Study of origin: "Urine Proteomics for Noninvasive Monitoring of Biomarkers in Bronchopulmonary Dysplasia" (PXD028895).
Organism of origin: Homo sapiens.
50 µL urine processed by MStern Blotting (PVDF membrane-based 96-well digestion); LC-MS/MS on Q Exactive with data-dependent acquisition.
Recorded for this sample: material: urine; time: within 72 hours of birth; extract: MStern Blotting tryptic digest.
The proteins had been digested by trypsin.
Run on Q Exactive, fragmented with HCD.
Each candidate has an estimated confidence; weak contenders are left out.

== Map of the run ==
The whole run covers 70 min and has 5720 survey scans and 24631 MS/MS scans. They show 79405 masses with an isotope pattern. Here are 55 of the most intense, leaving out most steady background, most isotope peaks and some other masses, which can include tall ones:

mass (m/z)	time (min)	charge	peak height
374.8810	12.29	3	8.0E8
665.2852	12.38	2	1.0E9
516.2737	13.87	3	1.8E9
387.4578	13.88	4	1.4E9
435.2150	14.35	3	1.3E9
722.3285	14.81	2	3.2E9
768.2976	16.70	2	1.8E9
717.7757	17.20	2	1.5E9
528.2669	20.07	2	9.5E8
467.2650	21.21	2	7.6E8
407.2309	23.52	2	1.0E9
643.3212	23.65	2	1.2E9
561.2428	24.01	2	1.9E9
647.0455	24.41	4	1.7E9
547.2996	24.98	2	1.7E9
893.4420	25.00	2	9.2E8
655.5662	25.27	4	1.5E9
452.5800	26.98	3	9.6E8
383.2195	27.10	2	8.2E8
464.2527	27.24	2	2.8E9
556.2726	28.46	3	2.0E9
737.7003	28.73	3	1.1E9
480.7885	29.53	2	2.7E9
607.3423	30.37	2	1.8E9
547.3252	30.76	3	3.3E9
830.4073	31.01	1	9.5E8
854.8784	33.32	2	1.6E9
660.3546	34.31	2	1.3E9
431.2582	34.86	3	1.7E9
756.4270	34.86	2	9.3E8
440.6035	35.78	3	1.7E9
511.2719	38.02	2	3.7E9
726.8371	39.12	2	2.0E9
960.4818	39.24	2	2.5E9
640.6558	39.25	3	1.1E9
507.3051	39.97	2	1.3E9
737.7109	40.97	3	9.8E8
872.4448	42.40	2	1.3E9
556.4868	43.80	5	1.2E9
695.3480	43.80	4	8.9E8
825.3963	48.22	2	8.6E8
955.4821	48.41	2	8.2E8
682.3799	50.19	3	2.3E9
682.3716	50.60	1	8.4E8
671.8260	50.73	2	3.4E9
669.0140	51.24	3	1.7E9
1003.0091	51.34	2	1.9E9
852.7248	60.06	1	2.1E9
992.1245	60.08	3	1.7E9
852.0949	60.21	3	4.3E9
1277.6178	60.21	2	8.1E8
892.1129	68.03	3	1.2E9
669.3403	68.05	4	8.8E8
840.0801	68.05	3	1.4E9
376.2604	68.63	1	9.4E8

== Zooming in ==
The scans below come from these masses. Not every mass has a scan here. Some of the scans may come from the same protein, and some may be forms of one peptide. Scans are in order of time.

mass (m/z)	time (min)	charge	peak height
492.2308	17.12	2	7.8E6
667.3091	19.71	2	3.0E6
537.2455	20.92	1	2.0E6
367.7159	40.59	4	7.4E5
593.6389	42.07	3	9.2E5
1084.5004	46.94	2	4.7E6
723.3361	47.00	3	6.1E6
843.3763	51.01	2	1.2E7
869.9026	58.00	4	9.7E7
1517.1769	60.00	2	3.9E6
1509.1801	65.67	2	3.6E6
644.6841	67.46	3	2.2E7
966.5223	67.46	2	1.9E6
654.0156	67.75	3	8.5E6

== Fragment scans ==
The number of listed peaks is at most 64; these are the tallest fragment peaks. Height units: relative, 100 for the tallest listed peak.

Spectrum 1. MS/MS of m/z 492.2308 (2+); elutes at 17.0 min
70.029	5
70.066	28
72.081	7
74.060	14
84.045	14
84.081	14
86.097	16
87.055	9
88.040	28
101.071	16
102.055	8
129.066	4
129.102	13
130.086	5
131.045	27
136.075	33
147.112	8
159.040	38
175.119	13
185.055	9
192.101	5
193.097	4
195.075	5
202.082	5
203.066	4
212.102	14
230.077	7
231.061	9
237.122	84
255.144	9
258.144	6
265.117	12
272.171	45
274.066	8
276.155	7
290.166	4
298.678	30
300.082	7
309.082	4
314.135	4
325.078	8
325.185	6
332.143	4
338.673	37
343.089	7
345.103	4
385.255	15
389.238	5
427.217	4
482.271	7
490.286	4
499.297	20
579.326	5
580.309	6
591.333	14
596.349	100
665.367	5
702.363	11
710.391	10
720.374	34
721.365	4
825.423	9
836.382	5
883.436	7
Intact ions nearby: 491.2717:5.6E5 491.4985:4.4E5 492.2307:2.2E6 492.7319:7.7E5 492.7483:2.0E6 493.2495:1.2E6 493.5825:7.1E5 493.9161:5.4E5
Explained peaks: 70.066 imm P; 86.097 imm L/I; 87.055 imm N; 88.040 imm D; 131.045 a1; 159.040 b1; 175.119 y1; 202.082 internal DN-CO; 212.102 internal NP; 230.077 internal DN; 255.144 y2-NH3; 272.171 y2; 274.066 b2; 290.166 y5-NH3++; 298.678 y5++; 325.185 internal PNL; 385.255 y3; 482.271 y4-NH3; 499.297 y4; 579.326 y5-NH3; 596.349 y5; 710.391 y6; 825.423 y7
Peptide call: [+43.0058]-DDNPNLPR
Confidence in the match: fairly high, 90%

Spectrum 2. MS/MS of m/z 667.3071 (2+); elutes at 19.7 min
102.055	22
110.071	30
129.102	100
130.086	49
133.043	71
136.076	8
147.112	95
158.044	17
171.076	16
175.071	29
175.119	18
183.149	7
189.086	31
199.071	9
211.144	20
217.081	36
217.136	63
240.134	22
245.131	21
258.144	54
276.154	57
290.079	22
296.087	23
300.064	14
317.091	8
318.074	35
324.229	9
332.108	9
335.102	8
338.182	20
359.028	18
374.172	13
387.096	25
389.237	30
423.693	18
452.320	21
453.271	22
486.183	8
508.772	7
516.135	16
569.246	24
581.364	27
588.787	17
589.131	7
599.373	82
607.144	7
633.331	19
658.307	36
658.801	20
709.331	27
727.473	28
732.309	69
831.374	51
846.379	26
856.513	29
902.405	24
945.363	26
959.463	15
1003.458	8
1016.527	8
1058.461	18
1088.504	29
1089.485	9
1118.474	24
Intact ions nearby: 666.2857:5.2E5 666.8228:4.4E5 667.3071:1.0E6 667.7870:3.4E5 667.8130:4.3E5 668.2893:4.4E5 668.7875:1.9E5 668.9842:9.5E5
Explained peaks: 102.055 imm E; 129.102 y1-H2O; 130.086 y1-NH3; 133.043 imm C(cam); 147.112 y1; 158.044 b1; 258.144 y2-H2O; 276.154 y2; 290.079 a2; 300.064 b2-H2O; 318.074 b2; 324.229 internal PLL; 389.237 y3; 452.320 internal KPLL; 453.271 internal PLLE; 508.772 y8++; 581.364 y5-H2O; 588.787 y9++; 589.131 b4-H2O; 599.373 y5; 607.144 b4; 658.307 parent-H2O++; 658.801 parent-NH3++; 727.473 y6; 856.513 y7; 1058.461 b8
Peptide call: [+27.9949]-EC[+57.0215]C[+57.0215]EKPLLEK
Confidence in the match: fairly high, 85%

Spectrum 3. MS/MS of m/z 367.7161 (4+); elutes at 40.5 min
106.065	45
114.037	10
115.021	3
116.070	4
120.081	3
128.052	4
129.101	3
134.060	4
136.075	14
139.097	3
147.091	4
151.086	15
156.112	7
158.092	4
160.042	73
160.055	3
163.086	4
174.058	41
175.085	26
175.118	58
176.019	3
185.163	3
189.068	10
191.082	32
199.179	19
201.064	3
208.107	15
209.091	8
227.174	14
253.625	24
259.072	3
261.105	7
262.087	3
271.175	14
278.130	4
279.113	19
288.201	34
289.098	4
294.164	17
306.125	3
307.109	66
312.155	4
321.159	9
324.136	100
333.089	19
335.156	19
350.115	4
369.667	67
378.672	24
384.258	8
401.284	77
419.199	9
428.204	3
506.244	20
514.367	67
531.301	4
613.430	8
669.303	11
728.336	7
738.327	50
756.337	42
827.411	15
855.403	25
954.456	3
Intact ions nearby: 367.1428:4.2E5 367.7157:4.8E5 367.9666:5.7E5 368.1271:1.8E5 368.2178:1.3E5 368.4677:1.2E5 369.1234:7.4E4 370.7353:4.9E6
Explained peaks: 136.075 imm Y; 158.092 y1-NH3; 175.118 y1; 199.179 internal LL-CO; 227.174 internal LL; 253.625 b4++; 271.175 y2-NH3; 288.201 y2; 294.164 b2; 335.156 b5++; 369.667 b6-H2O++; 378.672 b6++; 384.258 y3-NH3; 401.284 y3; 419.199 b7-H2O++; 428.204 b7++; 506.244 b4; 514.367 y4; 613.430 y5; 669.303 b5; 738.327 b6-H2O; 756.337 b6; 827.411 a7; 855.403 b7
Peptide call: RHPDYSVVLLLR
Confidence in the match: high, 99%

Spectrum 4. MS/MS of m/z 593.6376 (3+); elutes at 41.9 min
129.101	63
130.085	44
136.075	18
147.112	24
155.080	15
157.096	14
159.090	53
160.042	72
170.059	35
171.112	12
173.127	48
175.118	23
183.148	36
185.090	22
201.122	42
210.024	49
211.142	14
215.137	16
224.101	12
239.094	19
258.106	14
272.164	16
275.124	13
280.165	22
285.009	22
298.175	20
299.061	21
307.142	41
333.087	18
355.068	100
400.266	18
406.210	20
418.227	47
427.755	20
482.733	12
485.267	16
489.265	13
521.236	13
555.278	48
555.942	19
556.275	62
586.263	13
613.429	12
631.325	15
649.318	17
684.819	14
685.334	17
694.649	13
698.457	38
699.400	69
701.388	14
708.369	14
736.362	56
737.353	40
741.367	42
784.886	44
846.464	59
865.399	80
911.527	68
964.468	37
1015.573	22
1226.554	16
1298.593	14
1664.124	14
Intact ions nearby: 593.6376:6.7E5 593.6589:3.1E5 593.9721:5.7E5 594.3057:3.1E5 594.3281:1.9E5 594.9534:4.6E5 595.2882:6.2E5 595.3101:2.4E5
Explained peaks: 129.101 y1-H2O; 130.085 y1-NH3; 147.112 y1; 183.148 a2; 211.142 b2; 258.106 internal AAD; 280.165 b3-H2O; 298.175 b3; 307.142 y2; 406.210 y3; 482.733 y8++; 521.236 y4; 555.278 internal PSLAAD; 555.942 y15+++; 556.275 y9++; 631.325 y5-H2O; 649.318 y5; 684.819 y12++; 736.362 y6; 741.367 y13++; 784.886 y14++; 865.399 y7; 964.468 y8; 1226.554 y10
Peptide call: LPSLAADFVESKDVC[+57.0215]K
Confidence in the match: high, 99%

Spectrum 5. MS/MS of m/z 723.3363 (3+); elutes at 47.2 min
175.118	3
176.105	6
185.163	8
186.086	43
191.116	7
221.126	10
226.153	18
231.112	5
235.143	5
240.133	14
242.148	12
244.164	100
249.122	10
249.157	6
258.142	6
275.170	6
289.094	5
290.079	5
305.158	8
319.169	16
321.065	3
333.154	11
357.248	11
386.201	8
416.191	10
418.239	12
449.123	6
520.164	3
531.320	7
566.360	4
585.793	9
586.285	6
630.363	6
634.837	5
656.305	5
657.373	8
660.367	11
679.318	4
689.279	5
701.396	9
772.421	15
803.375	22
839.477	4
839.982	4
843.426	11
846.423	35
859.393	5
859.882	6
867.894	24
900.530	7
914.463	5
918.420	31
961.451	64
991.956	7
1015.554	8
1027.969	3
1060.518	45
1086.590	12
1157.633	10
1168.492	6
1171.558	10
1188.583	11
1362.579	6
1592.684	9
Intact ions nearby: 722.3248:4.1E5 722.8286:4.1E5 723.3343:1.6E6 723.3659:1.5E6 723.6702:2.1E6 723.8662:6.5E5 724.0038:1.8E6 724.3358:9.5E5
Explained peaks: 186.086 b2; 221.126 internal FT-CO; 226.153 y2-H2O; 231.112 internal FT-H2O; 244.164 y2; 249.122 internal FT; 289.094 internal C[+57.0215]Q; 290.079 internal EC[+57.0215]; 305.158 a3; 321.065 internal C[+57.0215]C[+57.0215]; 333.154 b3; 357.248 y3; 386.201 internal AADK; 416.191 b4-H2O; 449.123 internal C[+57.0215]C[+57.0215]Q; 520.164 internal C[+57.0215]C[+57.0215]QA; 630.363 y5; 634.837 y12-NH3++; 701.396 y6; 803.375 y14++; 867.894 y15++; 900.530 y8; 918.420 y16++; 991.956 y17++; 1015.554 y9; 1086.590 y10; 1157.633 y11
Peptide call: [+43.0058]-AAFTEC[+57.0215]C[+57.0215]QAADKAAC[+57.0215]LLPK
Confidence in the match: fairly high, 85%

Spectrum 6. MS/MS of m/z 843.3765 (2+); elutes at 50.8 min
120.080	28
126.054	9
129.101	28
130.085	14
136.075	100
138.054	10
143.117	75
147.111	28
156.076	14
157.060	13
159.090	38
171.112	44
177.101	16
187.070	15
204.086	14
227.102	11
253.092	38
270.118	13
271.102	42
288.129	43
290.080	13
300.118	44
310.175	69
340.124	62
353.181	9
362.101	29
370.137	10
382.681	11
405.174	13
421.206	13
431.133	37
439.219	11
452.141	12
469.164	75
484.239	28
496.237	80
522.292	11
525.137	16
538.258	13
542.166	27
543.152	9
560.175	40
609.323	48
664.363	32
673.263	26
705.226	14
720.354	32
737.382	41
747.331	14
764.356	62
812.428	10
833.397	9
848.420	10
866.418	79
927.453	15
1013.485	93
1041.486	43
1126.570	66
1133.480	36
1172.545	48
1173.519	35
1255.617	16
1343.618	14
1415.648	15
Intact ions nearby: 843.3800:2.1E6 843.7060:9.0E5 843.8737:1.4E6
Explained peaks: 120.080 imm F; 129.101 y1-H2O; 130.085 y1-NH3; 136.075 imm Y; 143.117 internal LG-CO; 147.111 y1; 157.060 b1; 171.112 internal LG; 187.070 internal GE; 253.092 b2-H2O; 271.102 b2; 290.080 internal C[+57.0215]E; 310.175 y2; 405.174 internal FEQ; 421.206 y3-H2O; 431.133 b3; 439.219 y3; 496.237 y4; 542.166 b4-H2O; 543.152 b4-NH3; 560.175 b4; 609.323 y5; 673.263 b5; 720.354 y6-NH3; 737.382 y6; 848.420 y7-H2O; 866.418 y7; 1013.485 y8; 1126.570 y9; 1255.617 y10; 1415.648 y11
Peptide call: [+27.9949]-QNC[+57.0215]ELFEQLGEYK
Confidence in the match: fairly high, 90%

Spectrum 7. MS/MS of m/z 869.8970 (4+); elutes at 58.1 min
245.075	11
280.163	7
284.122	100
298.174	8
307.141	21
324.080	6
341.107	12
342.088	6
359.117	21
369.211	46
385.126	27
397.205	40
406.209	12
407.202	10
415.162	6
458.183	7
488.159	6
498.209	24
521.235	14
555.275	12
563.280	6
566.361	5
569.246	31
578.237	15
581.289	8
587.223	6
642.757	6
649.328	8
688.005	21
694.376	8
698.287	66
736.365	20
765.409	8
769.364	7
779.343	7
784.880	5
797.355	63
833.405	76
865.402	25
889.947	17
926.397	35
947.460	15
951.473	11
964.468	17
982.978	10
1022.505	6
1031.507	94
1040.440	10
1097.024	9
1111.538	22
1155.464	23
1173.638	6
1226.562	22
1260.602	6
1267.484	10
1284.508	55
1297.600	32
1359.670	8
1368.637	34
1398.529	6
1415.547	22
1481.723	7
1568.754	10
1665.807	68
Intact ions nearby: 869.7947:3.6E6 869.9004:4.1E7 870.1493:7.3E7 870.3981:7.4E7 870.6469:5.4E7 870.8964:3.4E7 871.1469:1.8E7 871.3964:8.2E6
Relative to scan 4, the neutral mass is about 1697.67 Da heavier. Shared peaks include that scan's y3, y4, y5, y6, y7, y8, y10 and y14++.
Explained peaks: 245.075 internal DE; 280.163 internal LPS-H2O; 284.122 internal PAD; 298.174 internal LPS; 307.141 y2; 341.107 internal END-H2O; 359.117 internal END; 369.211 internal PSLA; 385.126 b3; 397.205 internal PADL; 406.209 y3; 415.162 internal MPAD; 458.183 internal VEND; 488.159 internal ENDE; 498.209 b4; 521.235 y4; 555.275 internal PSLAAD; 569.246 b5; 578.237 b10++; 581.289 internal PADLPS; 642.757 b11++; 649.328 y5; 688.005 y19+++; 698.287 b6; 736.365 y6; 769.364 a7; 779.343 b7-H2O; 784.880 y14++; 797.355 b7; 833.405 y15++; 865.402 y7; 889.947 y16++; 926.397 b8; 947.460 y17++; 964.468 y8; 982.978 y18++; 1022.505 y19-H2O++; 1031.507 y19++; 1040.440 b9; 1097.024 y20++; 1111.538 y9; 1155.464 b10; 1226.562 y10; 1267.484 b11-NH3; 1284.508 b11; 1297.600 y11; 1368.637 y12; 1398.529 b12-NH3; 1415.547 b12; 1481.723 y13; 1568.754 y14; 1665.807 y15
Peptide call: SHC[+57.0215]IAEVENDEMPADLPSLAADFVESKDVC[+57.0215]K
Confidence in the match: high, 99%

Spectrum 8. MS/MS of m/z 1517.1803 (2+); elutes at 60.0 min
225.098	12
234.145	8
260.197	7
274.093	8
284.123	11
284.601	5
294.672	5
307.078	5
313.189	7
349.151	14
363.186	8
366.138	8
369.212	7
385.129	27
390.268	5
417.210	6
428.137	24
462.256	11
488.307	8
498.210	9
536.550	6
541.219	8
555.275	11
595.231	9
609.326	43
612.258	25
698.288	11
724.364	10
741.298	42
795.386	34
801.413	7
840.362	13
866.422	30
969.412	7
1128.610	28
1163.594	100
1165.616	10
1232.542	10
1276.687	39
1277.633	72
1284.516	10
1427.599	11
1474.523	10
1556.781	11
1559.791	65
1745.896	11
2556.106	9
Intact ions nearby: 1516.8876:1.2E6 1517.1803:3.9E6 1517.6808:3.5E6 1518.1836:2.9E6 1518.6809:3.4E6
Explained peaks: 234.145 y2; 284.123 internal PAD; 363.186 y3; 369.212 internal PSLA; 428.137 b3; 462.256 y4; 541.219 b4; 555.275 internal PSLAAD; 609.326 y5; 612.258 b5; 724.364 y6; 741.298 b6; 795.386 y7; 840.362 b7; 866.422 y8; 969.412 b8; 1163.594 y11; 1276.687 y12; 1559.791 y15
Peptide call: [+43.0058]-SHC[+57.0215]IAEVENDEM[+15.9949]PADLPSLAADFVESK
Confidence in the match: medium, 80%

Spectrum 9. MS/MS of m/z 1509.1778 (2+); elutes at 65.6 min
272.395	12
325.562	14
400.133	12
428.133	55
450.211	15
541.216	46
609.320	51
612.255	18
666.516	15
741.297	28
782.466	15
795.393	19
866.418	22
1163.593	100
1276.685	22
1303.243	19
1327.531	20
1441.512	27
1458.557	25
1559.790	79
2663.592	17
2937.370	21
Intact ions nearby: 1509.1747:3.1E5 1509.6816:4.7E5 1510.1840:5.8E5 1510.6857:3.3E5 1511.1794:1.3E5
Explained peaks: 400.133 a3; 428.133 b3; 541.216 b4; 609.320 y5; 612.255 b5; 741.297 b6; 795.393 y7; 866.418 y8; 1163.593 y11; 1276.685 y12; 1327.531 b11; 1441.512 b12-NH3; 1458.557 b12; 1559.790 y15
Peptide call: [+43.0058]-SHC[+57.0215]IAEVENDEMPADLPSLAADFVESK
Confidence in the match: low, 40%

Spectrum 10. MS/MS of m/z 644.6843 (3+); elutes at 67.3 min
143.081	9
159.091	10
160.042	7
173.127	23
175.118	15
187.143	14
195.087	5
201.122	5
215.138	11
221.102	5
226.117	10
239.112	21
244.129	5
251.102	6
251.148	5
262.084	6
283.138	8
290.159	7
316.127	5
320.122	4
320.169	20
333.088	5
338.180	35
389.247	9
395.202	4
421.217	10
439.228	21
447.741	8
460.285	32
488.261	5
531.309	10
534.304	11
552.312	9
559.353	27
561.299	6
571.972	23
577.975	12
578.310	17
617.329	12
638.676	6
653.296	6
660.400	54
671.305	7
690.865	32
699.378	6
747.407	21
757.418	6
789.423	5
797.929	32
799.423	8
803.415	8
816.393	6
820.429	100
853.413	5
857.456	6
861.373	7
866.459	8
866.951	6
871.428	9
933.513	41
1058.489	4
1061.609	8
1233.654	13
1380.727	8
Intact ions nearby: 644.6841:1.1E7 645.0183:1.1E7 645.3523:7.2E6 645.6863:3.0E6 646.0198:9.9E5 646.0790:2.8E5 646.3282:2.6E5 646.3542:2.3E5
Explained peaks: 173.127 a2; 175.118 y1; 187.143 internal TL-CO; 201.122 b2; 215.138 internal TL; 221.102 internal HT-H2O; 239.112 internal HT; 244.129 internal DK; 251.148 internal LH; 262.084 internal C[+57.0215]T; 320.122 internal FGD; 320.169 b3-H2O; 338.180 b3; 389.247 y3; 421.217 b4-H2O; 439.228 b4; 460.285 y4; 531.309 y9++; 534.304 b5-H2O; 552.312 b5; 559.353 y5; 577.975 y15+++; 578.310 y15+++ M+1; 617.329 y11++; 638.676 parent-H2O+++; 660.400 y6; 690.865 y12++; 699.378 b6; 747.407 y13++; 789.423 y14-NH3++; 797.929 y14++; 820.429 y7; 853.413 b8-H2O; 857.456 y15-H2O++; 866.459 y15++; 871.428 b8; 933.513 y8; 1061.609 y9; 1233.654 y11; 1380.727 y12
Peptide call: SLHTLFGDKLC[+57.0215]TVATLR
Confidence in the match: high, 99%

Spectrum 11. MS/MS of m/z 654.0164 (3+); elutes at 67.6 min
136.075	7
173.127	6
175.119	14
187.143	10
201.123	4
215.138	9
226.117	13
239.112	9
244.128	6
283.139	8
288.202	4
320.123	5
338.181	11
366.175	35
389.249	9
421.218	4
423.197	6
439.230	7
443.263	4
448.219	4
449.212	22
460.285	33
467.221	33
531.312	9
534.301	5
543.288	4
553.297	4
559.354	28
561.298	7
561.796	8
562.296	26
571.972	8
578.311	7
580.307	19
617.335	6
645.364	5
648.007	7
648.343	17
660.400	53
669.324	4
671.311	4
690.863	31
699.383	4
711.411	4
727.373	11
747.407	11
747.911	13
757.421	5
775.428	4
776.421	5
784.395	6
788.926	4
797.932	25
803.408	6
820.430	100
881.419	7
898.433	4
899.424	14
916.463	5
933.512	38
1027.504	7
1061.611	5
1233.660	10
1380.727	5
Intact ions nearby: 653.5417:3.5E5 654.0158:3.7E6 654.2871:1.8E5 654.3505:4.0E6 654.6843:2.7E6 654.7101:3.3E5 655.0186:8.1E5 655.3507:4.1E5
Relative to scan 10, the neutral mass is about 28.00 Da heavier. The peaks in common include that scan's y9, y9++, y11, y11++, y12, y12++, y13++ and y14++. Moved by the same mass: scan 10's b3 to 366.175, b4 to 467.221, b5 to 580.307, b6 to 727.373, b8 to 899.424.
Explained peaks: 175.119 y1; 187.143 internal TL-CO; 201.123 a2; 215.138 internal TL; 239.112 internal HT; 244.128 internal DK; 288.202 y2; 320.123 internal FGD; 338.181 a3; 366.175 b3; 389.249 y3; 439.230 a4; 443.263 y4-NH3; 448.219 internal FGDK; 449.212 b4-H2O; 460.285 y4; 467.221 b4; 531.312 y9++; 559.354 y5; 561.796 b10-H2O++; 562.296 b5-H2O; 580.307 b5; 617.335 y11++; 648.007 parent-H2O+++; 648.343 parent-NH3+++; 660.400 y6; 690.863 y12++; 699.383 a6; 727.373 b6; 747.407 y13++; 747.911 y13++ M+1; 784.395 b7; 788.926 y14-H2O++; 797.932 y14++; 803.408 y7-NH3; 820.430 y7; 881.419 b8-H2O; 899.424 b8; 933.512 y8; 1027.504 b9; 1061.611 y9; 1233.660 y11; 1380.727 y12
Peptide call: [+27.9949]-SLHTLFGDKLC[+57.0215]TVATLR
Confidence in the match: fairly high, 85%

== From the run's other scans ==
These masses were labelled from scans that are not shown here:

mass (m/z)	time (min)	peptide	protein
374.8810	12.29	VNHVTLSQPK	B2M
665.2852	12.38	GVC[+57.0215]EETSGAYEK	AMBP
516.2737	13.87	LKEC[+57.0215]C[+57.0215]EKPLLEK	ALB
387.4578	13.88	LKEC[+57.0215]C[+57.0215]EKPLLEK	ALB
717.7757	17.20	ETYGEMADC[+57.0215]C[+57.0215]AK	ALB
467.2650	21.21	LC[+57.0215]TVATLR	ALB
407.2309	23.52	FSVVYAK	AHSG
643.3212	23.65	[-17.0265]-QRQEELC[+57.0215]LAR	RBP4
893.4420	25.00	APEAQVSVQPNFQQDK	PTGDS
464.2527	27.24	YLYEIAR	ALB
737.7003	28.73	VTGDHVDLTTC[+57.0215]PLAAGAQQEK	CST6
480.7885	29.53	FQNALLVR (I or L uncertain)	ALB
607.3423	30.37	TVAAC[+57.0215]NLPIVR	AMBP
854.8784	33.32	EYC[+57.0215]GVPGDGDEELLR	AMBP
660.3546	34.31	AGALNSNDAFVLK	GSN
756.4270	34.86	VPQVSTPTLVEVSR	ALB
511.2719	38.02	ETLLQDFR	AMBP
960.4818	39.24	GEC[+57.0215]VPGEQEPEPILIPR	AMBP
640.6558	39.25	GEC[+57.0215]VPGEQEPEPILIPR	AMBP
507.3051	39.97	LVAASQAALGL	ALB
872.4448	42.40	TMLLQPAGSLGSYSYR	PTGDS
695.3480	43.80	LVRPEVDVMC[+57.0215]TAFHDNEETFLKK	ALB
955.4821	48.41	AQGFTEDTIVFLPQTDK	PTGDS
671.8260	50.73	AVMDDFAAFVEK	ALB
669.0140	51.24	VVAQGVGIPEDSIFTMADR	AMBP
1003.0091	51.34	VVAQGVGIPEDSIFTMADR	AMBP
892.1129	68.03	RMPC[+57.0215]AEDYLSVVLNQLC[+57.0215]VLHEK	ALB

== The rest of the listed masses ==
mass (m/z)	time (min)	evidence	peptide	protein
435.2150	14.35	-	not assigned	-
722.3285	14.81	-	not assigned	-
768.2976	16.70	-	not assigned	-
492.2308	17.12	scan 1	[+43.0058]-DDNPNLPR	ALB
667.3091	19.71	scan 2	[+27.9949]-EC[+57.0215]C[+57.0215]EKPLLEK	ALB
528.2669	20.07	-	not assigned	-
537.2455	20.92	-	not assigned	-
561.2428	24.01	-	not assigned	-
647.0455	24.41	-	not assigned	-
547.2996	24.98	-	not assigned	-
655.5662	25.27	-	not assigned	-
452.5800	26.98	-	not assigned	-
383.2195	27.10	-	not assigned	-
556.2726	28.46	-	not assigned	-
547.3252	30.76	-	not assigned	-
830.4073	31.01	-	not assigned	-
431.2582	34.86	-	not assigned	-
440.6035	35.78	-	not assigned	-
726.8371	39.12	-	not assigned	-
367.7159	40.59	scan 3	RHPDYSVVLLLR	ALB
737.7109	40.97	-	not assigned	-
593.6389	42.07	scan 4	LPSLAADFVESKDVC[+57.0215]K	ALB
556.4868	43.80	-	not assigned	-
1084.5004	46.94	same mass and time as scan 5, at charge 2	[+43.0058]-AAFTEC[+57.0215]C[+57.0215]QAADKAAC[+57.0215]LLPK	ALB
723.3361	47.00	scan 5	[+43.0058]-AAFTEC[+57.0215]C[+57.0215]QAADKAAC[+57.0215]LLPK	ALB
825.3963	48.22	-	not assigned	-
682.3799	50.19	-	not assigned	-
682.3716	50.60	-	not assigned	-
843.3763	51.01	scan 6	[+27.9949]-QNC[+57.0215]ELFEQLGEYK	ALB
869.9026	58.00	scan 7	SHC[+57.0215]IAEVENDEMPADLPSLAADFVESKDVC[+57.0215]K	ALB
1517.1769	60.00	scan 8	[+43.0058]-SHC[+57.0215]IAEVENDEM[+15.9949]PADLPSLAADFVESK (uncertain)	ALB, if the peptide is right
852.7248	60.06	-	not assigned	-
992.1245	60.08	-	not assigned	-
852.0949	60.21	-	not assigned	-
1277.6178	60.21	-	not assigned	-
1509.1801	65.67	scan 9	[+43.0058]-SHC[+57.0215]IAEVENDEMPADLPSLAADFVESK (only a guess)	ALB, if the peptide is right
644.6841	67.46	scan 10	SLHTLFGDKLC[+57.0215]TVATLR	ALB
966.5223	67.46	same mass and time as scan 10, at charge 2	SLHTLFGDKLC[+57.0215]TVATLR	ALB
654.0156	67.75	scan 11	[+27.9949]-SLHTLFGDKLC[+57.0215]TVATLR	ALB
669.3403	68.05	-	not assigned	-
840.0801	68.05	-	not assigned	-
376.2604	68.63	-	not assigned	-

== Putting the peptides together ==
- Scans 1, 2, 3, 4, 5, 6, 7, 10 and 11: 8 peptides of Albumin (ALB, P02768). These scans cover residues 89-105, 131-138, 187-205, 301-341, 361-372 and 414-426 of its 609 residues. Scans 8 and 9 may belong here too.